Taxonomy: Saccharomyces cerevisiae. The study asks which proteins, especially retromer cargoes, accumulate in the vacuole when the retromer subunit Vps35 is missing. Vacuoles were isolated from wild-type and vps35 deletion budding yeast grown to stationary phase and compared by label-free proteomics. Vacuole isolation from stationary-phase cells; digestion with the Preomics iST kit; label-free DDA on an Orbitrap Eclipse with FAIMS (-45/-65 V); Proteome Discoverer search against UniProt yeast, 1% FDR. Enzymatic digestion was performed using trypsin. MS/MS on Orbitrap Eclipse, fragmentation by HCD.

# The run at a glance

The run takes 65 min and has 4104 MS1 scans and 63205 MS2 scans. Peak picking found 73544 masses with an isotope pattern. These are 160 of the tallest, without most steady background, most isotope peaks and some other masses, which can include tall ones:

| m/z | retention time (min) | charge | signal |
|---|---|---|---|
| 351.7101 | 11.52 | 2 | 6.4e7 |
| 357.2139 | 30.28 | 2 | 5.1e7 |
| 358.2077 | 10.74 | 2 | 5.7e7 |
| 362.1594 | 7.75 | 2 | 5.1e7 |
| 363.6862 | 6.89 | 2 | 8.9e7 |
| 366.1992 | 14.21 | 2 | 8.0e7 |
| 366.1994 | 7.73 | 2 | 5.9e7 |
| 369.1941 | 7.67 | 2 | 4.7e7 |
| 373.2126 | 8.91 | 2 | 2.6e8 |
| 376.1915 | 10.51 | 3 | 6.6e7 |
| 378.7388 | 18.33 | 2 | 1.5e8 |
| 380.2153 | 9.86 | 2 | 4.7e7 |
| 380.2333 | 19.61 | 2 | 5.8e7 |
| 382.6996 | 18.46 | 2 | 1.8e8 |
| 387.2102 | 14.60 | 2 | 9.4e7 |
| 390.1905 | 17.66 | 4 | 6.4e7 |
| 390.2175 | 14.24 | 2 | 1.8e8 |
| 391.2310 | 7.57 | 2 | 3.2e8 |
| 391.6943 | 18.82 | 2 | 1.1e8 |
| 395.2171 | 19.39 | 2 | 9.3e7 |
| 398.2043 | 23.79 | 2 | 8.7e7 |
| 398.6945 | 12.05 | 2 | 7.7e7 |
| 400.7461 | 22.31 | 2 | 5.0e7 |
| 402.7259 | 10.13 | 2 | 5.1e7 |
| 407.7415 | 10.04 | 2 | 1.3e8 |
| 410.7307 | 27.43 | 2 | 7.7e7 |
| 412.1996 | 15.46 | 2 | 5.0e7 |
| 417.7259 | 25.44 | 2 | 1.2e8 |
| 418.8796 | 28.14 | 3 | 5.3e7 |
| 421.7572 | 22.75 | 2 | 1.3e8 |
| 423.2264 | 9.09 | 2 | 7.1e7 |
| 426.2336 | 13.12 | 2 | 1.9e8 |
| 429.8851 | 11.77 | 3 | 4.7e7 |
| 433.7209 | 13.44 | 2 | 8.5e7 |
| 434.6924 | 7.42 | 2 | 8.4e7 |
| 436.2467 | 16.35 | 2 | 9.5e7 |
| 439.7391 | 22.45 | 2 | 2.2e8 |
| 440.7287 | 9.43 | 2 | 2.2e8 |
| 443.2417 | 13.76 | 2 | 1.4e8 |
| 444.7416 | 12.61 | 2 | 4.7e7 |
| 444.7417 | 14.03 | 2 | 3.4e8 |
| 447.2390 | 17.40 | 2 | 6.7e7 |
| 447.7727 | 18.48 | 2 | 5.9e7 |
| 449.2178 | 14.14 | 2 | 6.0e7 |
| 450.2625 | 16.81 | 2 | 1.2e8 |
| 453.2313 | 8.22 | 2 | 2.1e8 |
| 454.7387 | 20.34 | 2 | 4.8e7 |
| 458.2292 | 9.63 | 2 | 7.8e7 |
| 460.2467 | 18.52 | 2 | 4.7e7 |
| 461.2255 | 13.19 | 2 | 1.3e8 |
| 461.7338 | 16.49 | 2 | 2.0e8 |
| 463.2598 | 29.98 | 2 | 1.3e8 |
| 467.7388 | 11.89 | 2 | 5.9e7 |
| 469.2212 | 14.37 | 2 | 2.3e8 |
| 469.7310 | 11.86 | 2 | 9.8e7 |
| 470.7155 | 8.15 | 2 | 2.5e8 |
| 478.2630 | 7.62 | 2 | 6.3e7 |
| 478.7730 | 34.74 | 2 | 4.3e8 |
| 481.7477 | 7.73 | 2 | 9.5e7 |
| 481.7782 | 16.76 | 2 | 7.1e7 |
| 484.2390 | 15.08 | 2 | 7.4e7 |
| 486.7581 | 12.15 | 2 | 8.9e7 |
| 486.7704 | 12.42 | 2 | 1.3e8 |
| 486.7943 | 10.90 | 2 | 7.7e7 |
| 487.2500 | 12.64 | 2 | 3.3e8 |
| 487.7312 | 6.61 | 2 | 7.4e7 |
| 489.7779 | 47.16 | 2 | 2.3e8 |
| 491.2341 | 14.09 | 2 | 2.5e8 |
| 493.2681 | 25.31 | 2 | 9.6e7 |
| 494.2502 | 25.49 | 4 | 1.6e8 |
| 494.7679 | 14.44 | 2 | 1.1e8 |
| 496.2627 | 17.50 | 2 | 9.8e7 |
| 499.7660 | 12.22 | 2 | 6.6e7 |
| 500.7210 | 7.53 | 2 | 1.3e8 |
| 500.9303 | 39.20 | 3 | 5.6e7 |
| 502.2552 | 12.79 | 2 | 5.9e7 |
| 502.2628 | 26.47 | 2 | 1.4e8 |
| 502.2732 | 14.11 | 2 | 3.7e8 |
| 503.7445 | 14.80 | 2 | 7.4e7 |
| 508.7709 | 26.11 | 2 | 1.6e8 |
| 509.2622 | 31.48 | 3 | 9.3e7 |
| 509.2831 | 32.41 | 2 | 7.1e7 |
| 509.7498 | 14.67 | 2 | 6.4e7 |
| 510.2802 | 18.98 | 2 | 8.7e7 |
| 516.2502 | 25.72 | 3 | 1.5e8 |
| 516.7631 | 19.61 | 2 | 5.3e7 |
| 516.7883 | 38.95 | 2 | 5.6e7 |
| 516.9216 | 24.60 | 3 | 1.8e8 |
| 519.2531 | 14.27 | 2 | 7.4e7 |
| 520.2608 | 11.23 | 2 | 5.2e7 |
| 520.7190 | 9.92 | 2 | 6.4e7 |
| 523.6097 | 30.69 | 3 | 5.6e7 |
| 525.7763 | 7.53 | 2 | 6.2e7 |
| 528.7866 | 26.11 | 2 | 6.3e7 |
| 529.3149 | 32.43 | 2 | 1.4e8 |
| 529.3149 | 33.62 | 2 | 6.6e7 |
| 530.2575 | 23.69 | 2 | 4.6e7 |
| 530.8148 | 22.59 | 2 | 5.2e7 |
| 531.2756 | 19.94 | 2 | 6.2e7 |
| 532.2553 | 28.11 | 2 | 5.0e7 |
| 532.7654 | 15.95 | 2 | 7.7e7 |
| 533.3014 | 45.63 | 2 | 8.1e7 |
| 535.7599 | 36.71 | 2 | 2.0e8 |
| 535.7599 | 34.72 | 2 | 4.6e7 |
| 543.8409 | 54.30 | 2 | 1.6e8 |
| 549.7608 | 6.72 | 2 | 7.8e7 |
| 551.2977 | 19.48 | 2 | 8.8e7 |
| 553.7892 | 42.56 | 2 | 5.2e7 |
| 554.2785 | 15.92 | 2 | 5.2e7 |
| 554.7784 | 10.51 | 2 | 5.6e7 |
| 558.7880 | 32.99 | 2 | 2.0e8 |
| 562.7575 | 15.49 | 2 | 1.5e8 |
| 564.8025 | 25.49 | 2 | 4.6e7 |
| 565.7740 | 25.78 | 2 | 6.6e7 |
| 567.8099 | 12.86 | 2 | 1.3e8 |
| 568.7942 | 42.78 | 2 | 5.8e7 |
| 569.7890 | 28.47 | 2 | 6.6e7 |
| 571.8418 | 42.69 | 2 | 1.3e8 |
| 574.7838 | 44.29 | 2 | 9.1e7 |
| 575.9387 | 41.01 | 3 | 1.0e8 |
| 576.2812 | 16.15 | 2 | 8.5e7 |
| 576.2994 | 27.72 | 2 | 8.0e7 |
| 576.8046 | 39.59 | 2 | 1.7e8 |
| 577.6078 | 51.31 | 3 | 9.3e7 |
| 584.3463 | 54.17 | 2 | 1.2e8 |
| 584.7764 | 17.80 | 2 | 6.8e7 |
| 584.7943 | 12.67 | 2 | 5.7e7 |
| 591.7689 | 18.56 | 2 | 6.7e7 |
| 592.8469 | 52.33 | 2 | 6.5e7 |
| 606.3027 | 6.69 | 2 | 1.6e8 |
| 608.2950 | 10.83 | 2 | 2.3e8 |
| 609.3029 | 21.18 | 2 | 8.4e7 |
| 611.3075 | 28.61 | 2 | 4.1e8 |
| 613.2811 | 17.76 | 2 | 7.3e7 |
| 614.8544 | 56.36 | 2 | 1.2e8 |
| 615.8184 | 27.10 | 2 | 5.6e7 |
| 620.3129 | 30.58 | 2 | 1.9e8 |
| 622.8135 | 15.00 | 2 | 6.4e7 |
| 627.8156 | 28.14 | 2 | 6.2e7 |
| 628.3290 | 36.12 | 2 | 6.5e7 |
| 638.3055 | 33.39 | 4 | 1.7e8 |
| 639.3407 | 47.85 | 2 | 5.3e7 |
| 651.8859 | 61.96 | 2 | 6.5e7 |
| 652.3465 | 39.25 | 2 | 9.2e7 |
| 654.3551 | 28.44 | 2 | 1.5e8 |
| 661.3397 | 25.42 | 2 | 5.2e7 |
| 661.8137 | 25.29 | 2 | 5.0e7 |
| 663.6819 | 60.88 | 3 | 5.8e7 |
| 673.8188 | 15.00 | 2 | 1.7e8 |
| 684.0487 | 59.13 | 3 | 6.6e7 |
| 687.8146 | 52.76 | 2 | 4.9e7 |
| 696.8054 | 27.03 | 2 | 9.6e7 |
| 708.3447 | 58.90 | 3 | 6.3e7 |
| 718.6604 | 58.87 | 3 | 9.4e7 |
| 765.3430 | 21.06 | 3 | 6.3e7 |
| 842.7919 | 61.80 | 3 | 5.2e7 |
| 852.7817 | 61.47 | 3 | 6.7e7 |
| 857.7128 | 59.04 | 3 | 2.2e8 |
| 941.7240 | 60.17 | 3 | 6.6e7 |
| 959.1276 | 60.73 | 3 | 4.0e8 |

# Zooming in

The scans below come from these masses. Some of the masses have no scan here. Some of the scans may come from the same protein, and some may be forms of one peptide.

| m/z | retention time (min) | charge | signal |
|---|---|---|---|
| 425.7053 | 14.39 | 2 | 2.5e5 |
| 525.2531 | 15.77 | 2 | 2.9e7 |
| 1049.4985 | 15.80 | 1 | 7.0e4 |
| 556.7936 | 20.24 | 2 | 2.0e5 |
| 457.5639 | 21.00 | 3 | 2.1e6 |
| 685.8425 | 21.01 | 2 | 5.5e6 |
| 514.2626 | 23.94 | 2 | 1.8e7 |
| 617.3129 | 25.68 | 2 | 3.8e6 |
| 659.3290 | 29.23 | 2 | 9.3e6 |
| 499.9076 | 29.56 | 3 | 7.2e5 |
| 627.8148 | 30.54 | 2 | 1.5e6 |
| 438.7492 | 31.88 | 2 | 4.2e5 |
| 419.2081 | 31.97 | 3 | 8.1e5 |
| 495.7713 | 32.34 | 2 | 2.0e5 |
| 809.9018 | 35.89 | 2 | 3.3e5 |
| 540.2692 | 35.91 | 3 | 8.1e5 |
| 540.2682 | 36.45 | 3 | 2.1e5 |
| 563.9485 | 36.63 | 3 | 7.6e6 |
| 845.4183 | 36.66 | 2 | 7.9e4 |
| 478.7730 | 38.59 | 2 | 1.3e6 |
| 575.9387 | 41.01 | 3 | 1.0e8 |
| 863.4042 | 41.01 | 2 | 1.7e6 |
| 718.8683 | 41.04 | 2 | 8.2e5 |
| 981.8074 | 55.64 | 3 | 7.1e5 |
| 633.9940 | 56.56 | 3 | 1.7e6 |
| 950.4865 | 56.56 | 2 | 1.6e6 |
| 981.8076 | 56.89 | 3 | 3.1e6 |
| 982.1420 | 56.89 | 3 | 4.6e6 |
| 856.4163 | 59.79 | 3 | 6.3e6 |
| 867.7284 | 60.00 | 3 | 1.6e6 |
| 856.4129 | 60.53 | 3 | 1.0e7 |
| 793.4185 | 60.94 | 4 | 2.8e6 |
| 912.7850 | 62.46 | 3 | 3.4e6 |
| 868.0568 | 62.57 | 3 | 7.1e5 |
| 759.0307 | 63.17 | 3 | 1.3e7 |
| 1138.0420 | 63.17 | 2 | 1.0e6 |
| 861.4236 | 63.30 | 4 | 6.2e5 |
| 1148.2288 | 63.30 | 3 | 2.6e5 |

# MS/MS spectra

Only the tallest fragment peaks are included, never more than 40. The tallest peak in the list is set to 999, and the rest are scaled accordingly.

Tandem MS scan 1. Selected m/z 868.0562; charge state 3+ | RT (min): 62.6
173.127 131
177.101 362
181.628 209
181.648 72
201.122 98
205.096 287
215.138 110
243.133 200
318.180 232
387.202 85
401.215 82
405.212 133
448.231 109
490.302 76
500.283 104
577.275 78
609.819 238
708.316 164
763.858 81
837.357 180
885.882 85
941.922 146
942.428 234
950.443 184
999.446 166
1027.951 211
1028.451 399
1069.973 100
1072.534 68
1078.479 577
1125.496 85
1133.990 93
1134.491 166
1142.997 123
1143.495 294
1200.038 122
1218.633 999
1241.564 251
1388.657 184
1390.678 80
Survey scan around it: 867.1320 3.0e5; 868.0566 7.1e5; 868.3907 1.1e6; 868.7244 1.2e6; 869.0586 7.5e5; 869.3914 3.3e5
Possible sequences:
1. GFLETGN[+0.9840]LEDHFYQLEMELC[+57.0215]R [very likely, 85%]
Source protein: V-type proton ATPase subunit d (VMA6, P32366)
Identified fragments:
1078.48	y17^2+
1028.45	y16^2+ M+1
177.10	a2
1143.50	y18^2+ M+1
205.10	b2
1241.56	y9
942.43	y14^2+ M+1
318.18	b3
1027.95	y16^2+
243.13	int. LE
950.44	y7
837.36	y6
1134.49	y18-H2O^2+ M+1
999.45	y15^2+
708.32	y5
941.92	y14^2+
405.21	int. YQL
1143.00	y18^2+
215.14	int. LE-CO
448.23	y3
1069.97	y17-NH3^2+
1133.99	y18-H2O^2+
1125.50	b19-H2O^2+
577.28	y4

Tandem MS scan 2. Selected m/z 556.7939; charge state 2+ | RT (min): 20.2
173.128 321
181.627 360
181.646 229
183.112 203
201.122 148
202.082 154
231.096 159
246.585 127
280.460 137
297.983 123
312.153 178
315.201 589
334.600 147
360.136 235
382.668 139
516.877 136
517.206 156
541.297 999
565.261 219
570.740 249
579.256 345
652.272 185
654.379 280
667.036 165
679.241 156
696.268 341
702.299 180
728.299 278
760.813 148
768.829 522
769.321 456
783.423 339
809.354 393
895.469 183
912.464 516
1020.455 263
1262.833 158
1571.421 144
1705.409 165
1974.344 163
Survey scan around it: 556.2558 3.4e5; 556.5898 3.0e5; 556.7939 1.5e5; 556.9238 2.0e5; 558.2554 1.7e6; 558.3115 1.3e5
Possible sequences:
1. VTEEIPEPAK [near certain, 99%]
Source protein: V-type proton ATPase subunit d (VMA6, P32366)
Identified fragments:
541.30	y5
315.20	y3
912.46	y8
783.42	y7
173.13	a2
654.38	y6
360.14	int. TEE
183.11	b2-H2O
312.15	b3-H2O
201.12	b2

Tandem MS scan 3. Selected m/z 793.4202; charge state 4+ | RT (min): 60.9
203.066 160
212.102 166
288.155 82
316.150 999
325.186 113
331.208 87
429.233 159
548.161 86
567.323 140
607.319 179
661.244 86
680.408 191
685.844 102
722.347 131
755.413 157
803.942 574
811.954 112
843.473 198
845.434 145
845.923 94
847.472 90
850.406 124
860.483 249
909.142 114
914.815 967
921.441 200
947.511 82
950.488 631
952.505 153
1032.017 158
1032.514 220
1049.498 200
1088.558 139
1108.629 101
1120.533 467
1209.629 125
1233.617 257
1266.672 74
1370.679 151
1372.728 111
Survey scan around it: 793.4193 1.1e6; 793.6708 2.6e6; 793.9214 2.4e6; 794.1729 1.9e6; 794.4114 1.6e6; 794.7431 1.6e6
Possible sequences:
1. SDLLPNIGK[+57.0215]LYPLATFHLAQAQDFEGVR [likely, 70%]
Source protein: V-type proton ATPase subunit d (VMA6, P32366), if the peptide is right
Identified fragments:
316.15	b3
914.82	y24^3+
950.49	y17^2+
1120.53	y10
1233.62	y11
1032.51	y18^2+ M+1
921.44	y8
1049.50	y9
680.41	int. PNIGK[+57.0215]L
607.32	y5
212.10	int. PN
203.07	b2
429.23	b4
1032.02	y18^2+
952.51	y25^3+
1370.68	y12
567.32	int. PNIGK[+57.0215]
1088.56	y19^2+
722.35	y6
1209.63	y21^2+
850.41	y7
325.19	int. LPN
685.84	y12^2+
1108.63	b10
331.21	y3
288.16	a3

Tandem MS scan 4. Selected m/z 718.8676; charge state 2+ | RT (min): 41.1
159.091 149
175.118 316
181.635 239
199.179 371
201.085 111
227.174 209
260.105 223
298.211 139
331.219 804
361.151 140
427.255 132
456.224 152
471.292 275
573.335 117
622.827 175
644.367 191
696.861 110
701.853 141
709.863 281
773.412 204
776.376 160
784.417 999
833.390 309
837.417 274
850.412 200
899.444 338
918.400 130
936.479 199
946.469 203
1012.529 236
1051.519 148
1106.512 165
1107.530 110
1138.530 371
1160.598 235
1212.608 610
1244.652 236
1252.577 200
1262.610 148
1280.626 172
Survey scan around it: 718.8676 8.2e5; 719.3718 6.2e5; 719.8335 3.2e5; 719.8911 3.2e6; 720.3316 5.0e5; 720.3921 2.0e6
Possible sequences:
1. MQTLLGFEADRR [very likely, 85%]
Source protein: V-type proton ATPase subunit d (VMA6, P32366)
Identified fragments:
331.22	y2
175.12	y1
833.39	y7-NH3
709.86	p-H2O^2+
1160.60	y10-NH3
260.11	b2
946.47	y8-NH3
850.41	y7
1106.51	b10
456.22	b4-H2O
1262.61	b11
361.15	b3

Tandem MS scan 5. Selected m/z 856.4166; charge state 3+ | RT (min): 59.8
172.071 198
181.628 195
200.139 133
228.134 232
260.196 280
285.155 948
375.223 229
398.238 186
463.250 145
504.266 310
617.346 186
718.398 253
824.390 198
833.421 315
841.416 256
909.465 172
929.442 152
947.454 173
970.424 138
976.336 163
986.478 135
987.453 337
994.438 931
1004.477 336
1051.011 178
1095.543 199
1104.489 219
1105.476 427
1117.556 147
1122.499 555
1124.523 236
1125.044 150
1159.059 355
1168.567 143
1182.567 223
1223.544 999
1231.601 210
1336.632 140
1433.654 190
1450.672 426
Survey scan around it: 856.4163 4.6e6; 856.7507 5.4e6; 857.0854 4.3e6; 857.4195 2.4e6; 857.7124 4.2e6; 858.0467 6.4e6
Possible sequences:
1. NGLLSNNQYINLTQ[+0.9840]C[+57.0215]DTLEDLK [likely, 70%]
Source protein: V-type proton ATPase subunit d (VMA6, P32366), if the peptide is right
Identified fragments:
1223.54	y10
285.16	b3
1122.50	y9
1105.48	y9-NH3
1450.67	y12
987.45	b9-NH3
1004.48	b9
833.42	y7
504.27	y4
260.20	y2
841.42	b8
718.40	y6
228.13	int. IN
375.22	y3
1104.49	y9-H2O
1231.60	b11
172.07	b2
824.39	b8-NH3
1433.65	y12-NH3
398.24	b4
617.35	y5
1117.56	b10
1336.63	y11
986.48	b9-H2O
200.14	int. IN-CO

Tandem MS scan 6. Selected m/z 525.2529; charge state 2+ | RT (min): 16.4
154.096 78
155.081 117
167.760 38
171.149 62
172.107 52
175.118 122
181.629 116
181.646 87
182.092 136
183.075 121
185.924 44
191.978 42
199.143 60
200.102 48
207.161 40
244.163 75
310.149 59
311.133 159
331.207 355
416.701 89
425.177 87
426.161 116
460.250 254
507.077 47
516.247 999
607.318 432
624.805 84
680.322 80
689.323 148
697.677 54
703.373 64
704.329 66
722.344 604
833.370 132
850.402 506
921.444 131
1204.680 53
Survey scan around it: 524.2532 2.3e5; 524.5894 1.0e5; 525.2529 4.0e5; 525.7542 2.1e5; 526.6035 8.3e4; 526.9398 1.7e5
Possible sequences:
1. QAQDFEGVR [near certain, 99%]
Source protein: V-type proton ATPase subunit d (VMA6, P32366)
Identified fragments:
516.25	p-H2O^2+
722.34	y6
850.40	y7
607.32	y5
331.21	y3
460.25	y4
311.13	b3-NH3
182.09	b2-H2O
833.37	y7-NH3
921.44	y8
175.12	y1
183.08	b2-NH3
426.16	b4-NH3
416.70	y7-H2O^2+
425.18	b4-H2O
704.33	y6-H2O
310.15	b3-H2O
172.11	a2
200.10	b2

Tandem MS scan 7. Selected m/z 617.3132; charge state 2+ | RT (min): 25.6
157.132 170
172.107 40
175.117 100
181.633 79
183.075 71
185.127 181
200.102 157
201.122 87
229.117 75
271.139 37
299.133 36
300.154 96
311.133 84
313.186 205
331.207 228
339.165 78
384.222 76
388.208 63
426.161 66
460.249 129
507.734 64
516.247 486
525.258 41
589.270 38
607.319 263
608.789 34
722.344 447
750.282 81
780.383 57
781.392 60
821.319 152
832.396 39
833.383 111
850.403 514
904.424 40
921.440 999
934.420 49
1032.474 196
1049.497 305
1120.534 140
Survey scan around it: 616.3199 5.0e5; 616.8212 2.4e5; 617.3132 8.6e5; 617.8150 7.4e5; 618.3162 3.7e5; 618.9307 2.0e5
Compared with scan 6, this peptide measures about 184.12 Da heavier. The peaks in common include that scan's y1, y3, y4, y5, y6, y7 and y8. Shifted by that mass: that scan's b2 to 384.22 (b4 here).
Possible sequences:
1. LAQAQDFEGVR [near certain, 99%]
Source protein: V-type proton ATPase subunit d (VMA6, P32366)
Identified fragments:
921.44	y8
850.40	y7
516.25	y9-H2O^2+
722.34	y6
1049.50	y9
607.32	y5
331.21	y3
313.19	b3
1032.47	y9-NH3
185.13	b2
157.13	a2
200.10	int. AQ
1120.53	y10
460.25	y4
833.38	y7-NH3
175.12	y1
384.22	b4
525.26	y9^2+
172.11	int. AQ-CO
832.40	y7-H2O
271.14	int. AQA

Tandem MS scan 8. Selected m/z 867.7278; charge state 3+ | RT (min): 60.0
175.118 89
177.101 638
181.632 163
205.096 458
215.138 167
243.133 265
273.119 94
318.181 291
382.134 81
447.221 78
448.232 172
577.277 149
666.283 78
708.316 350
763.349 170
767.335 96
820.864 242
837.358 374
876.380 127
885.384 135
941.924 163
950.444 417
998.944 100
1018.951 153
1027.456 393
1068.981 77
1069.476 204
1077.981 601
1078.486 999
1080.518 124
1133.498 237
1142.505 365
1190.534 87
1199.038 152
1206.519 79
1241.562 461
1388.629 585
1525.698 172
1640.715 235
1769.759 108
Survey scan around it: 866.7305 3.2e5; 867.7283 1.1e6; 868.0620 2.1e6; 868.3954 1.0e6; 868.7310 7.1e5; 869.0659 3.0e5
Relative to scan 1, this peptide measures about 0.99 Da lighter. Recurring here: scan 1's b3, y3, y4, y5, y6, y7, y9 and y14^2+. Moved by the same mass, divided by the ion's charge: that scan's y15^2+ to 998.94, y16^2+ to 1027.46, y17^2+ to 1077.98, y18^2+ to 1142.51.
Possible sequences:
1. GFLETGNLEDHFYQLEMELC[+57.0215]R [near certain, 99%]
Source protein: V-type proton ATPase subunit d (VMA6, P32366)
Identified fragments:
1078.49	y17^2+ M+1
177.10	a2
1077.98	y17^2+
1388.63	y10
1241.56	y9
205.10	b2
950.44	y7
1027.46	y16^2+
837.36	y6
1142.51	y18^2+
708.32	y5
318.18	b3
243.13	int. LE
820.86	y12^2+
1133.50	y18-H2O^2+
1640.72	y12
1069.48	y17-NH3^2+
1525.70	y11
448.23	y3
763.35	y11^2+
215.14	int. LE-CO
941.92	y14^2+
1018.95	y16-NH3^2+
1199.04	y19^2+
577.28	y4
885.38	y13^2+
876.38	y13-H2O^2+
1769.76	y13
998.94	y15^2+
273.12	int. TGN
175.12	y1
1190.53	y19-NH3^2+
382.13	int. EDH
447.22	b4

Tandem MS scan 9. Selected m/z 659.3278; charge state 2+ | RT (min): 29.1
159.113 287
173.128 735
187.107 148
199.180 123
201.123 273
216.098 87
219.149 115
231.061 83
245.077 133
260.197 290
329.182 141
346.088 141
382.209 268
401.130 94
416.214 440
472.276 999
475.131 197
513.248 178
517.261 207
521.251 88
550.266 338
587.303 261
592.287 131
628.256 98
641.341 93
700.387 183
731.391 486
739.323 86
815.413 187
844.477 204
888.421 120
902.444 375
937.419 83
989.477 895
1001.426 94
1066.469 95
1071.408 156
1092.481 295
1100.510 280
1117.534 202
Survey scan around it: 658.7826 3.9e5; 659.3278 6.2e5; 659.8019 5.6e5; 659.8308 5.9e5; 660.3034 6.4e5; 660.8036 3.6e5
Possible sequences:
1. SLQSSDIDPDLK [near certain, 99%]
Source protein: V-type proton ATPase subunit d (VMA6, P32366)
Identified fragments:
472.28	y4
989.48	y9
173.13	a2
416.21	b4
902.44	y8
550.27	y10-H2O^2+
260.20	y2
1100.51	y10-NH3
201.12	b2
587.30	y5
1117.53	y10
815.41	y7
700.39	y6
329.18	b3
216.10	int. QS

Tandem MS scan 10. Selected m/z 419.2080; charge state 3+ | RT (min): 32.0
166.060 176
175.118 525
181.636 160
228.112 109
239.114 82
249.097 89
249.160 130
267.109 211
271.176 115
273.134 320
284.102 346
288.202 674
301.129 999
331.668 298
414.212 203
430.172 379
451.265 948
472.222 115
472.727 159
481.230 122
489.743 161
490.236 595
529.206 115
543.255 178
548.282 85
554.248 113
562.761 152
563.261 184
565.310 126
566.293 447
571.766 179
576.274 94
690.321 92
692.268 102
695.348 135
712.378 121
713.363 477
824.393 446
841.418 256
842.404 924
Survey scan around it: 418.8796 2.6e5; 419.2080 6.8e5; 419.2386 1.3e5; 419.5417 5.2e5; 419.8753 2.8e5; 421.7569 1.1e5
Possible sequences:
1. LYHEFN[+0.9840]YIR [near certain, 99%]
Source protein: V-type proton ATPase subunit d (VMA6, P32366)
Identified fragments:
301.13	int. YH
451.27	y3
842.40	y6
288.20	y2
490.24	y7^2+
175.12	y1
713.36	y5
566.29	y4
824.39	y6-H2O
430.17	int. YHE
273.13	int. YH-CO
267.11	int. HE
414.21	b3
563.26	y8-H2O^2+ M+1
571.77	y8^2+
543.26	b4
562.76	y8-H2O^2+
249.16	a2
481.23	y7-H2O^2+
529.21	int. HEFN[+0.9840]
271.18	y2-NH3
690.32	b5
249.10	int. HE-H2O
548.28	y4-H2O
239.11	int. HE-CO

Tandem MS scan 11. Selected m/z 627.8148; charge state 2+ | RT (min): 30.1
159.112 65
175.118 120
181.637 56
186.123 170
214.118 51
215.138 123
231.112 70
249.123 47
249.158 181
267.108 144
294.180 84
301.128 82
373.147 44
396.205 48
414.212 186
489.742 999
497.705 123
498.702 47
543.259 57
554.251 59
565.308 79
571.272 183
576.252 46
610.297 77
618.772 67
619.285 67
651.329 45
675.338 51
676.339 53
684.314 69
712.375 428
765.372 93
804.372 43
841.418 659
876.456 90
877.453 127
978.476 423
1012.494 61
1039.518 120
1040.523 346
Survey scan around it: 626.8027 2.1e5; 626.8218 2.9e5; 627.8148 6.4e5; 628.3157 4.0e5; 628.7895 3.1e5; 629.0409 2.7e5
Compared with scan 10, the neutral mass is about 0.99 Da lighter. Recurring here: scan 10's b3, b4 and y1. Shifted by that mass, divided by the ion's charge: that scan's y4 to 565.31, y5 to 712.38, y6 to 841.42, y7^2+ to 489.74, y8^2+ to 571.27.
Possible sequences:
1. LYHEFNYIR [near certain, 99%]
Source protein: V-type proton ATPase subunit d (VMA6, P32366)
Identified fragments:
489.74	y7^2+
841.42	y6
712.38	y5
978.48	y7
414.21	b3
571.27	y8^2+
249.16	a2
267.11	int. HE
175.12	y1
301.13	int. YH
565.31	y4
543.26	b4
396.21	b3-H2O
804.37	b6

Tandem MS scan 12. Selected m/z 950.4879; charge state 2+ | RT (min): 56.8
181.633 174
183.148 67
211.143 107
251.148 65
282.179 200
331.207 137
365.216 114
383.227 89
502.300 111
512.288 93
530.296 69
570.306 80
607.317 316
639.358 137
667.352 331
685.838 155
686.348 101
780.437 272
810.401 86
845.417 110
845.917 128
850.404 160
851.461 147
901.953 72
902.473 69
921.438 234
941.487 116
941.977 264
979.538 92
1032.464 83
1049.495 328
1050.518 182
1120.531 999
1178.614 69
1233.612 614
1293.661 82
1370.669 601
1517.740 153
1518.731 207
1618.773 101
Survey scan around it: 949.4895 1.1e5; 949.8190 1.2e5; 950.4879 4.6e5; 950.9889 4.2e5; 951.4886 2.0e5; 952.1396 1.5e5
Compared with scan 7, the neutral mass is about 666.35 Da heavier. The peaks in common include that scan's y3, y5, y7, y8, y9 and y10. Shifted by that mass: scan 7's b2 to 851.46 (b8 here), b3 to 979.54 (b9 here).
Possible sequences:
1. PLATFHLAQAQDFEGVR [near certain, 99%]
Source protein: V-type proton ATPase subunit d (VMA6, P32366)
Identified fragments:
1120.53	y10
1233.61	y11
1370.67	y12
667.35	b6
1049.50	y9
607.32	y5
780.44	b7
941.98	p-NH3^2+
921.44	y8
1518.73	y13 M+1
282.18	b3
850.40	y7
685.84	y12^2+
1517.74	y13
851.46	b8
331.21	y3
639.36	a6
845.92	y15^2+ M+1
941.49	p-H2O^2+
365.22	b4-H2O
502.30	a5
845.42	y15^2+
211.14	b2
1618.77	y14
512.29	b5-H2O
979.54	b9
383.23	b4
1032.46	y9-NH3
1293.66	b12
901.95	y16^2+
530.30	b5
1178.61	b11
183.15	a2
251.15	int. HL

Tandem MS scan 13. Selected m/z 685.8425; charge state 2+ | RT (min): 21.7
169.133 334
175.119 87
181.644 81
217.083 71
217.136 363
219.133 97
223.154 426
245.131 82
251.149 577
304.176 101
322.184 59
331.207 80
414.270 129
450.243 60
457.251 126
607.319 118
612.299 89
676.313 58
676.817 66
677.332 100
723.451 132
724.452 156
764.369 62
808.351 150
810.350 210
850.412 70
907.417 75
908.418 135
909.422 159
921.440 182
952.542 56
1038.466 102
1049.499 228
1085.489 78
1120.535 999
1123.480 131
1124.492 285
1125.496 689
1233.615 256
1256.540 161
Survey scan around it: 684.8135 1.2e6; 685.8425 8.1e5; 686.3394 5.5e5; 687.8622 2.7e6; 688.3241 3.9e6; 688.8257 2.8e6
Relative to scan 7, this peptide measures about 137.06 Da heavier. Shared peaks include that scan's y1, y3, y5, y7, y8, y9 and y10. Shifted by that mass: scan 7's b2 to 322.18 (b3 here), b3 to 450.24 (b4 here).
Possible sequences:
1. HLAQAQDFEGVR [near certain, 99%]
Source protein: V-type proton ATPase subunit d (VMA6, P32366)
Identified fragments:
1120.54	y10
251.15	b2
223.15	a2
1233.62	y11
1049.50	y9
921.44	y8
607.32	y5
304.18	b3-H2O
677.33	p-NH3^2+
175.12	y1
331.21	y3
850.41	y7
764.37	b7
450.24	b4
322.18	b3

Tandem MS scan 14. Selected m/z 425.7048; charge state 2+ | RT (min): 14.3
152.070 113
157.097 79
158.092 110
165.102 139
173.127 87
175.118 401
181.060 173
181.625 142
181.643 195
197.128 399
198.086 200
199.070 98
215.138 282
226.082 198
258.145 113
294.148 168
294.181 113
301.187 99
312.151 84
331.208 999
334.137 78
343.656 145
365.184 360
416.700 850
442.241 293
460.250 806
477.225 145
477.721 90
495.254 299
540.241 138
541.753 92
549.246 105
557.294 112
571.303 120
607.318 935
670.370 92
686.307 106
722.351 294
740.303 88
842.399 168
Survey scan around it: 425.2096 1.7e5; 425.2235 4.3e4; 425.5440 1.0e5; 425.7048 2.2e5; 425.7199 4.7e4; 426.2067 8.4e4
Compared with scan 6, this peptide measures about 199.10 Da lighter. Shared peaks include that scan's y1, y3, y4, y5 and y6.
Possible sequences:
1. QDFEGVR [near certain, 99%]
Source protein: V-type proton ATPase subunit d (VMA6, P32366)
Identified fragments:
331.21	y3
607.32	y5
416.70	p-H2O^2+
460.25	y4
175.12	y1
722.35	y6
442.24	y4-H2O
226.08	b2-H2O
158.09	y1-NH3
157.10	int. GV
334.14	int. FEG

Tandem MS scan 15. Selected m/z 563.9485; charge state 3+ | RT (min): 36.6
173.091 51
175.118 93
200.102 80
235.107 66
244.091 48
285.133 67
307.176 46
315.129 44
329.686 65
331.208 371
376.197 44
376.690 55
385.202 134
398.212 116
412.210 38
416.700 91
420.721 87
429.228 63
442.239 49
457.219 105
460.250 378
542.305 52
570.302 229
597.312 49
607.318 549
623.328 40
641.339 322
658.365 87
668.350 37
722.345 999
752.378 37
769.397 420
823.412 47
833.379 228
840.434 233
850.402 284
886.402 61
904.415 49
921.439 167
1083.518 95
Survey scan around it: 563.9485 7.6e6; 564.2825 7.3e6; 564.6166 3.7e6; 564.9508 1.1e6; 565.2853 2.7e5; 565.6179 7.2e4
Against scan 12, the neutral mass is about 210.14 Da lighter. Shared peaks include scan 12's y3, y5, y7 and y8. Shifted by that mass: scan 12's b4 to 173.09 (b2 here), b6 to 457.22 (b4 here), b7 to 570.30 (b5 here), b8 to 641.34 (b6 here), b9 to 769.40 (b7 here).
Possible sequences:
1. ATFHLAQAQDFEGVR [near certain, 99%]
Source protein: V-type proton ATPase subunit d (VMA6, P32366)
Identified fragments:
722.35	y6
607.32	y5
769.40	b7
460.25	y4
331.21	y3
641.34	b6
850.40	y7
840.43	b8
570.30	b5
833.38	y7-NH3
921.44	y8
385.20	b7^2+
457.22	b4
1083.52	b10
175.12	y1
416.70	y7-H2O^2+
420.72	b8^2+
200.10	int. AQ
285.13	int. FH
376.69	b7-NH3^2+
542.31	a5
173.09	b2
442.24	y4-H2O
904.42	y8-NH3
244.09	int. QD
823.41	b8-NH3
376.20	b7-H2O^2+
315.13	int. AQD
623.33	b6-H2O
412.21	b8-NH3^2+

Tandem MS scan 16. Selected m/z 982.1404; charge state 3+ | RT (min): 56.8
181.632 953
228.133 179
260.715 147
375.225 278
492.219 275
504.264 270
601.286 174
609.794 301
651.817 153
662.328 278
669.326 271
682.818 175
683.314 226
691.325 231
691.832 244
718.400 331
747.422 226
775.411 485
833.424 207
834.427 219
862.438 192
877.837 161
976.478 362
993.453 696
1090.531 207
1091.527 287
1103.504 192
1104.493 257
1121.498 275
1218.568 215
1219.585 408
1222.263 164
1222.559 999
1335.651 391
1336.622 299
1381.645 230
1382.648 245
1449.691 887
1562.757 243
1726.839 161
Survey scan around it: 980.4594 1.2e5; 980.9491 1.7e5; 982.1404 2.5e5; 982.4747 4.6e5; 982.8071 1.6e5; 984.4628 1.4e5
Possible sequences:
1. GYRN[+0.9840]GLLSNNQYINLTQC[+57.0215]DTLEDLK at M+1 [very likely, 90%]
Source protein: V-type proton ATPase subunit d (VMA6, P32366)
Identified fragments:
1222.56	y10
1449.69	y12
993.45	y8
775.41	b7
1335.65	y11
976.48	b9
718.40	y6
609.79	b11^2+
1091.53	b10 M+1
375.23	y3
662.33	b6
492.22	b4
1121.50	y9
504.26	y4
1104.49	y9-NH3
1382.65	b12 M+1
691.83	b12^2+ M+1
1562.76	y13
691.33	b12^2+
1381.65	b12
683.31	b12-NH3^2+ M+1
834.43	y7 M+1
1218.57	b11
833.42	y7
1090.53	b10
1103.50	y9-H2O
862.44	b8
228.13	int. IN
682.82	b12-NH3^2+
601.29	b11-NH3^2+

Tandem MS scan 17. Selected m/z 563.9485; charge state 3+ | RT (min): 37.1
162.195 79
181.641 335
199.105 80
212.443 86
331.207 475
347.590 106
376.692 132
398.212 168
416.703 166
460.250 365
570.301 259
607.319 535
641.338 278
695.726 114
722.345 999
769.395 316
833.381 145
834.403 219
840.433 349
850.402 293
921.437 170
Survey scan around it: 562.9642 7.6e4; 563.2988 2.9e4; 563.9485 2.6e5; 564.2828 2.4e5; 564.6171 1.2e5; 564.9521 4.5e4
Same precursor as scan 15 and at about the same time. Shared peaks include that scan's b7, b8, y3, y4, y5, y6, y7 and y8.
Possible sequences:
1. ATFHLAQAQDFEGVR [near certain, 99%]
Source protein: V-type proton ATPase subunit d (VMA6, P32366)
Identified fragments:
722.35	y6
607.32	y5
331.21	y3
460.25	y4
840.43	b8
769.40	b7
850.40	y7
641.34	b6
570.30	b5
921.44	y8
416.70	y7-H2O^2+
833.38	y7-NH3
376.69	b7-NH3^2+

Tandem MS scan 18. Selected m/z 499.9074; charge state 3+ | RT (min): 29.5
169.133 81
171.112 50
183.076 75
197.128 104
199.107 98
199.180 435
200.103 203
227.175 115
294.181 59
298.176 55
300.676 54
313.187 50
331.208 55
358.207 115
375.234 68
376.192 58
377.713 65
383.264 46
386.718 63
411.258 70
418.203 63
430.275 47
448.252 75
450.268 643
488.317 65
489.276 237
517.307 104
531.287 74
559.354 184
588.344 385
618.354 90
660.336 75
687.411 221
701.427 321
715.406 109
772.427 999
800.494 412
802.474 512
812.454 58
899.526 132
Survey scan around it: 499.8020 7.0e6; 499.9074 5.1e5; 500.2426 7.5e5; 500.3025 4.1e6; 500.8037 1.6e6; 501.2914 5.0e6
Possible sequences:
1. LYHEFNYIRDQ [toss-up, 50%]
Source protein: V-type proton ATPase subunit d (VMA6, P32366), if the peptide is right
Identified fragments:
531.29	y4
418.20	y3

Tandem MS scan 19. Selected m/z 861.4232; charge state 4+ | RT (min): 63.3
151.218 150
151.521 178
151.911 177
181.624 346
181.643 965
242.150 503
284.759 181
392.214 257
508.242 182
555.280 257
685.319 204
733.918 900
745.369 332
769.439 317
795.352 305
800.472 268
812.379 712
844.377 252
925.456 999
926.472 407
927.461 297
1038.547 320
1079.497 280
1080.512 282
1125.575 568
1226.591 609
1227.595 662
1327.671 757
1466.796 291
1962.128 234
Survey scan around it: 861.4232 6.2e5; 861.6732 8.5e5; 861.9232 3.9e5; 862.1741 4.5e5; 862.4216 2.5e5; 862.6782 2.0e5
Possible sequences:
1. LQLSSTDYGNFLSSVSSESLTTSLIQEYASSK [very likely, 90%]
Source protein: V-type proton ATPase subunit d (VMA6, P32366)
Identified fragments:
925.46	y8
1327.67	y12
812.38	y7
1125.58	y10
242.15	b2
745.37	b7
1038.55	y9
795.35	y7-NH3
1079.50	b10
392.21	y4
555.28	y5

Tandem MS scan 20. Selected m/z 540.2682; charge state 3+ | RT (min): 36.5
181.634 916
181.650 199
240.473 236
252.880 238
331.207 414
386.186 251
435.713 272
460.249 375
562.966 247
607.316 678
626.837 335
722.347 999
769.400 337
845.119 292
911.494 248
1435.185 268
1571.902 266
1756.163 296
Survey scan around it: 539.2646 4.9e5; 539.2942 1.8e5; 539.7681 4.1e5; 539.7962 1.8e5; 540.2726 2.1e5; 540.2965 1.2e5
Against scan 15, this peptide measures about 71.04 Da lighter. The peaks in common include that scan's y3, y4, y5 and y6. Moved by the same mass: scan 15's b4 to 386.19 (b3 here), b8 to 769.40 (b7 here).
Possible sequences:
1. TFHLAQAQDFEGVR [very likely, 90%]
Source protein: V-type proton ATPase subunit d (VMA6, P32366)
Identified fragments:
722.35	y6
607.32	y5
331.21	y3
460.25	y4
769.40	b7
386.19	b3

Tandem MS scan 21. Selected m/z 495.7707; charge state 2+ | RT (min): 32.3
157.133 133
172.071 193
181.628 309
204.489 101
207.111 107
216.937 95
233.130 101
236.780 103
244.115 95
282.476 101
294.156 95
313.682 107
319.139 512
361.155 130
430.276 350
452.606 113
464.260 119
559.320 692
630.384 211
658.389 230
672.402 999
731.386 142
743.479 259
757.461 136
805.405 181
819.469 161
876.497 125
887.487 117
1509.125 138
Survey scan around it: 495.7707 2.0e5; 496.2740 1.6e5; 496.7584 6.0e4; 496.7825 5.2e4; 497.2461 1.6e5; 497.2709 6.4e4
Possible sequences:
1. NGFIEGVVR [near certain, 99%]
Source protein: V-type proton ATPase subunit d (VMA6, P32366)
Identified fragments:
672.40	y6
559.32	y5
319.14	b3
430.28	y4
172.07	b2
819.47	y7
876.50	y8

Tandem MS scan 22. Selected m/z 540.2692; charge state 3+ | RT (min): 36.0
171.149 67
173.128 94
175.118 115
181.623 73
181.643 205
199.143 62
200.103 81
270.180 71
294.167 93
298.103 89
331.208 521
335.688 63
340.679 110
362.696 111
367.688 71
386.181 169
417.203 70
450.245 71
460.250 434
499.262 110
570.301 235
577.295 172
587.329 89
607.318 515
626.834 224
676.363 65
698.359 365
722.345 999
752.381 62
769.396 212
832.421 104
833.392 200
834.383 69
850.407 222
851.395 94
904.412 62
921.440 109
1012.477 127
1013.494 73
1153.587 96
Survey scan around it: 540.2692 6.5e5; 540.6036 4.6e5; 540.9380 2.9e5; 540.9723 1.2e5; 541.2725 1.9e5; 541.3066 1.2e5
Same precursor as scan 20 and at about the same time. Shared peaks include scan 20's b3, b7, y3, y4, y5 and y6.
Possible sequences:
1. TFHLAQAQDFEGVR [near certain, 99%]
Source protein: V-type proton ATPase subunit d (VMA6, P32366)
Identified fragments:
722.35	y6
331.21	y3
607.32	y5
460.25	y4
698.36	b6
570.30	b5
850.41	y7
769.40	b7
386.18	b3
1012.48	b9
175.12	y1
340.68	b6-H2O^2+
499.26	b4
921.44	y8
200.10	int. AQ
450.25	int. HLAQ
904.41	y8-NH3

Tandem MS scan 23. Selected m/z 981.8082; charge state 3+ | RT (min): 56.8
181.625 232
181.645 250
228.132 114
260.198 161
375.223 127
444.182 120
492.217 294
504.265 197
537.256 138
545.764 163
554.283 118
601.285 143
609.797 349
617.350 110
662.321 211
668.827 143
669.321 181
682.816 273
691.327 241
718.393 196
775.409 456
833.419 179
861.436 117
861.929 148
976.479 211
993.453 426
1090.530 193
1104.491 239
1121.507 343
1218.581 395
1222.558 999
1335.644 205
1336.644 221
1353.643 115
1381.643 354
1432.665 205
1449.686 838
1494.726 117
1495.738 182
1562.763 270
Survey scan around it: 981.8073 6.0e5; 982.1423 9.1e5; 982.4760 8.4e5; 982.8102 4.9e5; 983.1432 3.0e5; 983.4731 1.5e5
Possible sequences:
1. GYRN[+0.9840]GLLSNNQYINLTQC[+57.0215]DTLEDLK [very likely, 95%]
Source protein: V-type proton ATPase subunit d (VMA6, P32366)
Identified fragments:
1222.56	y10
1449.69	y12
775.41	b7
993.45	y8
1218.58	b11
1381.64	b12
609.80	b11^2+
1121.51	y9
492.22	b4
682.82	b12-NH3^2+
1562.76	y13
691.33	b12^2+
1104.49	y9-NH3
1336.64	y11 M+1
662.32	b6
976.48	b9
1335.64	y11
1432.67	y12-NH3
504.27	y4
718.39	y6
1090.53	b10
1495.74	b13 M+1
833.42	y7
545.76	b10^2+
260.20	y2
601.29	b11-NH3^2+
537.26	b10-NH3^2+
375.22	y3
444.18	int. SNNQ
861.44	b15^2+
1494.73	b13
1353.64	y23-NH3^2+
228.13	int. IN
617.35	y5

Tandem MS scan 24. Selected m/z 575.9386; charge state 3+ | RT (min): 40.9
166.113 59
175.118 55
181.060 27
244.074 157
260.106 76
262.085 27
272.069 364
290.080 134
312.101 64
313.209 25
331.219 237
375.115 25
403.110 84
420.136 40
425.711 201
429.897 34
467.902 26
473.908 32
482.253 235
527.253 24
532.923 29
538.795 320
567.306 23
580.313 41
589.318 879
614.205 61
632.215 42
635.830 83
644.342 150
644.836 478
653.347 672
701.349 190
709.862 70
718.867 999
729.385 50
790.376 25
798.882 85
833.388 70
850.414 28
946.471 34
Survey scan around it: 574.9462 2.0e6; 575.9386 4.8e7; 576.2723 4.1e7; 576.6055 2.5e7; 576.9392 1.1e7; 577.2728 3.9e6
Against scan 4, this peptide measures about 289.07 Da heavier. The two peak together, so the shorter may have broken off the longer in the ion source. The peaks in common include that scan's y1, y2 and y7.
Possible sequences:
1. EC[+57.0215]MQTLLGFEADRR [near certain, 99%]
Source protein: V-type proton ATPase subunit d (VMA6, P32366)
Identified fragments:
718.87	y12^2+
589.32	y10^2+
653.35	y11^2+
644.84	y11-NH3^2+
272.07	b2-H2O
538.80	y9^2+
331.22	y2
482.25	y8^2+
425.71	y7^2+
644.34	y11-H2O^2+
290.08	b2
798.88	y13^2+
403.11	b3-H2O
260.11	int. MQ
833.39	y7-NH3
709.86	y12-H2O^2+
166.11	y2^2+
175.12	y1
632.22	b5-H2O
580.31	y10-H2O^2+
420.14	int. C[+57.0215]MQ
946.47	y8-NH3
532.92	y13^3+
850.41	y7
262.09	a2
313.21	y2-H2O
790.38	y13-NH3^2+

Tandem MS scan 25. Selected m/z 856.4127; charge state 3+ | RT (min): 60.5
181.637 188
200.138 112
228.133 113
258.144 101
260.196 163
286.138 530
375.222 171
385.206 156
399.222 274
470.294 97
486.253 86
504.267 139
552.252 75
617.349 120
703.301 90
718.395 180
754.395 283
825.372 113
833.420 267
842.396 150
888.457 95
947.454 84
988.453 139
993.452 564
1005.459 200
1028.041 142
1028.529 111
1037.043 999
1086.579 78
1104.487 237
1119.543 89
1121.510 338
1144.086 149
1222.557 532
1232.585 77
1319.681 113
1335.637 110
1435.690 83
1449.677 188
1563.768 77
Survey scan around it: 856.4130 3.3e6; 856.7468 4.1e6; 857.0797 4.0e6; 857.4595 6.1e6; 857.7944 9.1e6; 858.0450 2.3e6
Against scan 23, this peptide measures about 376.19 Da lighter. Recurring here: scan 23's y5, y6, y7, y8, y9, y10, y11 and y12. Moved by the same mass: scan 23's b6 to 286.14 (b3 here), b7 to 399.22 (b4 here), b11 to 842.40 (b8 here), b12 to 1005.46 (b9 here).
Possible sequences:
1. N[+0.9840]GLLSNNQYINLTQC[+57.0215]DTLEDLK [very likely, 95%]
Source protein: V-type proton ATPase subunit d (VMA6, P32366)
Identified fragments:
993.45	y8
1222.56	y10
286.14	b3
1121.51	y9
399.22	b4
833.42	y7
1104.49	y9-NH3
1005.46	b9
1449.68	y12
718.40	y6
375.22	y3
260.20	y2
842.40	b8
504.27	y4
617.35	y5
825.37	b8-NH3
228.13	int. IN
200.14	int. IN-CO
1335.64	y11
258.14	a3
486.25	b5
1232.59	b11
552.25	y9-H2O^2+

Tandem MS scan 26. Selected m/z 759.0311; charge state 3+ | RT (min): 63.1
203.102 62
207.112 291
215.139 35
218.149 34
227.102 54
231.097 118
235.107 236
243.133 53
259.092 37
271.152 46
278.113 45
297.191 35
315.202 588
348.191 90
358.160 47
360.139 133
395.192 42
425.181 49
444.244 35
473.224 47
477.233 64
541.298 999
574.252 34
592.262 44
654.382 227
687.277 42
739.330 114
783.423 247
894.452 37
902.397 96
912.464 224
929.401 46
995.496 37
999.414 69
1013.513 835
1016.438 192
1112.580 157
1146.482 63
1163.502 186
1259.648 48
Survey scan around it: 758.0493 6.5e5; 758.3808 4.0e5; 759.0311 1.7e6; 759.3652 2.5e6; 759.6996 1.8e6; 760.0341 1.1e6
Against scan 2, this peptide measures about 1162.50 Da heavier. The peaks in common include scan 2's y3, y5, y6, y7 and y8.
Possible sequences:
1. AYLEDFYNFVTEEIPEPAK [near certain, 99%]
Source protein: V-type proton ATPase subunit d (VMA6, P32366)
Identified fragments:
541.30	y5
1013.51	y9
315.20	y3
207.11	a2
783.42	y7
235.11	b2
654.38	y6
912.46	y8
1016.44	b8
1163.50	b9
1112.58	y10
360.14	int. TEE
231.10	int. TE
739.33	b6
902.40	b7
348.19	b3
999.41	b8-NH3
477.23	b4
1146.48	b9-NH3
203.10	int. TE-CO
227.10	int. PE
243.13	int. LE
425.18	int. FYN
1259.65	y11
473.22	int. TEEI
358.16	int. LED
271.15	y5^2+
278.11	int. YN
592.26	b5
395.19	int. PEPA
995.50	y9-H2O
894.45	y8-H2O
259.09	int. EE
215.14	int. LE-CO
297.19	y3-H2O
444.24	y4
218.15	y2
574.25	b5-H2O

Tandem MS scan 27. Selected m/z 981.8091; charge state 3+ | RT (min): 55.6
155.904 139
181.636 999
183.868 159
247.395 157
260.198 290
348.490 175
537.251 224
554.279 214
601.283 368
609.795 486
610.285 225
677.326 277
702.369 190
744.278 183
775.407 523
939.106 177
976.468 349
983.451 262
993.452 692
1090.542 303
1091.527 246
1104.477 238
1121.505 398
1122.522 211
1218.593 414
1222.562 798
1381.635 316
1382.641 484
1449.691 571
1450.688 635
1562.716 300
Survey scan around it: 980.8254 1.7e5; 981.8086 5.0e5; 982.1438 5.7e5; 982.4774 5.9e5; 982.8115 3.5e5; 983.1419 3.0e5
The same precursor as scan 23. The peaks in common include scan 23's b11, b11^2+, b12, y2, y8, y9, y10 and y12.
Possible sequences:
1. GYRN[+0.9840]GLLSNNQYINLTQC[+57.0215]DTLEDLK [likely, 80%]
Source protein: V-type proton ATPase subunit d (VMA6, P32366), if the peptide is right
Identified fragments:
1222.56	y10
993.45	y8
1450.69	y12 M+1
1449.69	y12
775.41	b7
609.80	b11^2+
1382.64	b12 M+1
1218.59	b11
1121.51	y9
601.28	b11-NH3^2+
976.47	b9
1381.64	b12
1090.54	b10
260.20	y2
1104.48	y9-NH3
537.25	b10-NH3^2+

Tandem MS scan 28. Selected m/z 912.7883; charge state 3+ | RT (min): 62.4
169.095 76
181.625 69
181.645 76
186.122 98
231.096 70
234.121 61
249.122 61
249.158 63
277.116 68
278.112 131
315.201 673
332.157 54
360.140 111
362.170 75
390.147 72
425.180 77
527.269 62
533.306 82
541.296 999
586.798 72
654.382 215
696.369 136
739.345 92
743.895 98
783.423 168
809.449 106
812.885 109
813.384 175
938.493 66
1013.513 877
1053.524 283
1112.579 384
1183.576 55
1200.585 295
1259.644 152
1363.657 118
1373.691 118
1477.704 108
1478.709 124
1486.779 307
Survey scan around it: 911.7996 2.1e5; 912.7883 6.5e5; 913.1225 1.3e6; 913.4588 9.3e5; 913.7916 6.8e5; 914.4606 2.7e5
Compared with scan 26, the neutral mass is about 461.27 Da heavier. Shared peaks include that scan's y3, y5, y6, y7, y9, y10 and y11. Shifted by that mass: scan 26's b2 to 696.37 (b5 here), b3 to 809.45 (b6 here), b4 to 938.49 (b7 here), b5 to 1053.52 (b8 here), b6 to 1200.59 (b9 here).
Possible sequences:
1. LYK[+57.0215]AYLEDFYNFVTEEIPEPAK [likely, 70%]
Source protein: V-type proton ATPase subunit d (VMA6, P32366), if the peptide is right
Identified fragments:
541.30	y5
1013.51	y9
315.20	y3
1112.58	y10
1200.59	b9
1053.52	b8
654.38	y6
813.38	b12^2+ M+1
783.42	y7
1259.64	y11
696.37	b5
278.11	int. YN
1478.71	b11 M+1
1363.66	b10
1373.69	y12
360.14	int. TEE
812.89	b12^2+
1477.70	b11
809.45	b6
739.35	b11^2+
533.31	b4
425.18	int. FYN
169.10	int. PA
231.10	int. TE
938.49	b7
249.16	a2
527.27	b8^2+
1183.58	b9-NH3

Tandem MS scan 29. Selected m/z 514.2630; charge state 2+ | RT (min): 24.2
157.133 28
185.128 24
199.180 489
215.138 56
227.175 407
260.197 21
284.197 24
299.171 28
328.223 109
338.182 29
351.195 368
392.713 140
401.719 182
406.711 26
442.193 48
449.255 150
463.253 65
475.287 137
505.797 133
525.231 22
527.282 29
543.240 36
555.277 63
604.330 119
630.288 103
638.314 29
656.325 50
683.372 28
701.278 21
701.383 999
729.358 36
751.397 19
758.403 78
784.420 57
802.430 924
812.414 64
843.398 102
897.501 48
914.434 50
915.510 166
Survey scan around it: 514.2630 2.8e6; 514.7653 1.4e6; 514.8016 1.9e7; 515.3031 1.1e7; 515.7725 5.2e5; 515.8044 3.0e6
Possible sequences:
1. LANVYEYR [likely, 80%]
Source protein: V-type proton ATPase subunit d (VMA6, P32366), if the peptide is right
Identified fragments:
630.29	y4
843.40	y6
914.43	y7
729.36	y5
338.18	y2
299.17	b3
157.13	a2
185.13	b2

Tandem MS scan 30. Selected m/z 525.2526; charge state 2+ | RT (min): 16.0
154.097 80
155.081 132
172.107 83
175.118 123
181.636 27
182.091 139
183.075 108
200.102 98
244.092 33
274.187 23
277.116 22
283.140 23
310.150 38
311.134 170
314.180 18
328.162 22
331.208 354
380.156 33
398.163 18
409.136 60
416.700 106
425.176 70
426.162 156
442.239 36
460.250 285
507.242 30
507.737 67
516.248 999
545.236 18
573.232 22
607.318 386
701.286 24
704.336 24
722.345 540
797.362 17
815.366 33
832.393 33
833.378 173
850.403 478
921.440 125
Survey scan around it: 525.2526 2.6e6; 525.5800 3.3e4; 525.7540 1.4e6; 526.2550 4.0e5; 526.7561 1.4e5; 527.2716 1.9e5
Same precursor as scan 6 and at about the same time. Shared peaks include scan 6's b2, y1, y3, y4, y5, y6, y7 and y8.
Possible sequences:
1. QAQDFEGVR [near certain, 99%]
Source protein: V-type proton ATPase subunit d (VMA6, P32366)
Identified fragments:
516.25	p-H2O^2+
722.35	y6
850.40	y7
607.32	y5
331.21	y3
460.25	y4
833.38	y7-NH3
311.13	b3-NH3
426.16	b4-NH3
182.09	b2-H2O
921.44	y8
175.12	y1
183.08	b2-NH3
416.70	y7-H2O^2+
200.10	b2
172.11	a2
425.18	b4-H2O
310.15	b3-H2O
442.24	y4-H2O
832.39	y7-H2O
244.09	int. QD
704.34	y6-H2O
701.29	b6-H2O
274.19	y2
277.12	int. FE
573.23	b5-NH3
328.16	b3
314.18	y3-NH3

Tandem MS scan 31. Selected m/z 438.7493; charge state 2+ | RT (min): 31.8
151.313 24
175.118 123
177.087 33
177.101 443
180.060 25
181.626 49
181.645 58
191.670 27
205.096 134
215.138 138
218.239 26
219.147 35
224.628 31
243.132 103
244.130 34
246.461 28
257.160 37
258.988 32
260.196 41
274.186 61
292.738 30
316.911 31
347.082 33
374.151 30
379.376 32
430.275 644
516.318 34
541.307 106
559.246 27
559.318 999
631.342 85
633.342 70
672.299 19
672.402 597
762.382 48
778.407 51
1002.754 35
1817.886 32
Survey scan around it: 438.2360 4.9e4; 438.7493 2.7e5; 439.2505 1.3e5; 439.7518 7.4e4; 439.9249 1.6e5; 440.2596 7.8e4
Relative to scan 21, the neutral mass is about 114.04 Da lighter. Recurring here: that scan's y4, y5 and y6. Shifted by that mass: scan 21's b3 to 205.10 (b2 here).
Possible sequences:
1. GFIEGVVR [near certain, 99%]
Source protein: V-type proton ATPase subunit d (VMA6, P32366)
Identified fragments:
559.32	y5
430.28	y4
672.40	y6
177.10	a2
215.14	int. IE-CO
205.10	b2
175.12	y1
541.31	y5-H2O
243.13	int. IE
274.19	y2
257.16	y2-NH3

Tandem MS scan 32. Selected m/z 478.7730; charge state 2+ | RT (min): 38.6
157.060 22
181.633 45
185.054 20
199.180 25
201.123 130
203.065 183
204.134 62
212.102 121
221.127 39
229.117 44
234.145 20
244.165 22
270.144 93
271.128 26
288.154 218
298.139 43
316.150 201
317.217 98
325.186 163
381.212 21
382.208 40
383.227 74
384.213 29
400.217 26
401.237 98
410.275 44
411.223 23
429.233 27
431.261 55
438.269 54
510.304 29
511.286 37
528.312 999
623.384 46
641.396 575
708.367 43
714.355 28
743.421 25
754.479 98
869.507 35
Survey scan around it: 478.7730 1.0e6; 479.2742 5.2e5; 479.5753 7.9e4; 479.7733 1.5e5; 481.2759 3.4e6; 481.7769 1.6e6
Possible sequences:
1. SDLLPNIGK [near certain, 99%]
Source protein: V-type proton ATPase subunit d (VMA6, P32366)
Identified fragments:
528.31	y5
641.40	y6
288.15	a3
316.15	b3
203.07	b2
325.19	int. LPN
201.12	int. DL-CO
212.10	int. PN
317.22	y3
401.24	a4
754.48	y7
204.13	y2
431.26	y4
438.27	int. LLPN
229.12	int. DL
298.14	b3-H2O
382.21	int. PNIG
511.29	y5-NH3
869.51	y8
429.23	b4
411.22	b4-H2O
185.05	b2-H2O

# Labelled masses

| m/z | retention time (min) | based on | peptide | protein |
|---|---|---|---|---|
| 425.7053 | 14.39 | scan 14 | QDFEGVR | VMA6 |
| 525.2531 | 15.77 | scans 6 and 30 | QAQDFEGVR | VMA6 |
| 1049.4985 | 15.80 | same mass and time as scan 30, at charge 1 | QAQDFEGVR | VMA6 |
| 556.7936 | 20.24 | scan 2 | VTEEIPEPAK | VMA6 |
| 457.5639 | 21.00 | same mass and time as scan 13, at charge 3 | HLAQAQDFEGVR | VMA6 |
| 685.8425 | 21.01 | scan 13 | HLAQAQDFEGVR | VMA6 |
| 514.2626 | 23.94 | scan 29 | LANVYEYR (uncertain) | VMA6, if the peptide is right |
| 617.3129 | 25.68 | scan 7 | LAQAQDFEGVR | VMA6 |
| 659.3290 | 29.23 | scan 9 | SLQSSDIDPDLK | VMA6 |
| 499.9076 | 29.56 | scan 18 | LYHEFNYIRDQ (only a guess) | VMA6, if the peptide is right |
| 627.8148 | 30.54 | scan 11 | LYHEFNYIR | VMA6 |
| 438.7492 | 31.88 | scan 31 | GFIEGVVR | VMA6 |
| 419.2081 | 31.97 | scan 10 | LYHEFN[+0.9840]YIR | VMA6 |
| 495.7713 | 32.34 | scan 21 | NGFIEGVVR | VMA6 |
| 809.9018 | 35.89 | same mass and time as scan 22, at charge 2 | TFHLAQAQDFEGVR | VMA6 |
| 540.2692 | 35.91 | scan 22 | TFHLAQAQDFEGVR | VMA6 |
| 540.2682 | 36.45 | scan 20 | TFHLAQAQDFEGVR | VMA6 |
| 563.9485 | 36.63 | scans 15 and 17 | ATFHLAQAQDFEGVR | VMA6 |
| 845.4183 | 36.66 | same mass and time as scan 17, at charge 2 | ATFHLAQAQDFEGVR | VMA6 |
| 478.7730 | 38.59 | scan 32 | SDLLPNIGK | VMA6 |
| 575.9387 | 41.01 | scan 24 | EC[+57.0215]MQTLLGFEADRR | VMA6 |
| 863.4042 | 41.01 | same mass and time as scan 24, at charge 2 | EC[+57.0215]MQTLLGFEADRR | VMA6 |
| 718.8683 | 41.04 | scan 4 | MQTLLGFEADRR | VMA6 |
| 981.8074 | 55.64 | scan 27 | GYRN[+0.9840]GLLSNNQYINLTQC[+57.0215]DTLEDLK (uncertain) | VMA6, if the peptide is right |
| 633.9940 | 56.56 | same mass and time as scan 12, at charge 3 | PLATFHLAQAQDFEGVR | VMA6 |
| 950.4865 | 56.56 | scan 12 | PLATFHLAQAQDFEGVR | VMA6 |
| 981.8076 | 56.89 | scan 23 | GYRN[+0.9840]GLLSNNQYINLTQC[+57.0215]DTLEDLK | VMA6 |
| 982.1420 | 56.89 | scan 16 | GYRN[+0.9840]GLLSNNQYINLTQC[+57.0215]DTLEDLK at M+1 | VMA6 |
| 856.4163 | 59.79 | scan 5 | NGLLSNNQYINLTQ[+0.9840]C[+57.0215]DTLEDLK (uncertain) | VMA6, if the peptide is right |
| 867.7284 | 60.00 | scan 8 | GFLETGNLEDHFYQLEMELC[+57.0215]R | VMA6 |
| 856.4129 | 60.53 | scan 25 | N[+0.9840]GLLSNNQYINLTQC[+57.0215]DTLEDLK | VMA6 |
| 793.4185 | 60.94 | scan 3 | SDLLPNIGK[+57.0215]LYPLATFHLAQAQDFEGVR (uncertain) | VMA6, if the peptide is right |
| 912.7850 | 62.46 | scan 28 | LYK[+57.0215]AYLEDFYNFVTEEIPEPAK (uncertain) | VMA6, if the peptide is right |
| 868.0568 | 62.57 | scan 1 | GFLETGN[+0.9840]LEDHFYQLEMELC[+57.0215]R | VMA6 |
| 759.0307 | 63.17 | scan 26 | AYLEDFYNFVTEEIPEPAK | VMA6 |
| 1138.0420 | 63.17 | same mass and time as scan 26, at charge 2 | AYLEDFYNFVTEEIPEPAK | VMA6 |
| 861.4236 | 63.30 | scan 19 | LQLSSTDYGNFLSSVSSESLTTSLIQEYASSK | VMA6 |
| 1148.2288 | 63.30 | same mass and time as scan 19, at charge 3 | LQLSSTDYGNFLSSVSSESLTTSLIQEYASSK | VMA6 |

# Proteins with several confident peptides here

- Scans 1, 2, 4, 6, 7, 8, 9, 10, 11, 12, 13, 14, 15, 16, 17, 19, 20, 21, 22, 23, 24, 25, 26, 30, 31 and 32: 20 peptides of V-type proton ATPase subunit d (VMA6, P32366). These scans cover residues 10-84, 187-219, 227-247, 250-266 and 277-297 of its 345 residues. Scans 3, 5, 18, 27, 28 and 29 may belong here too.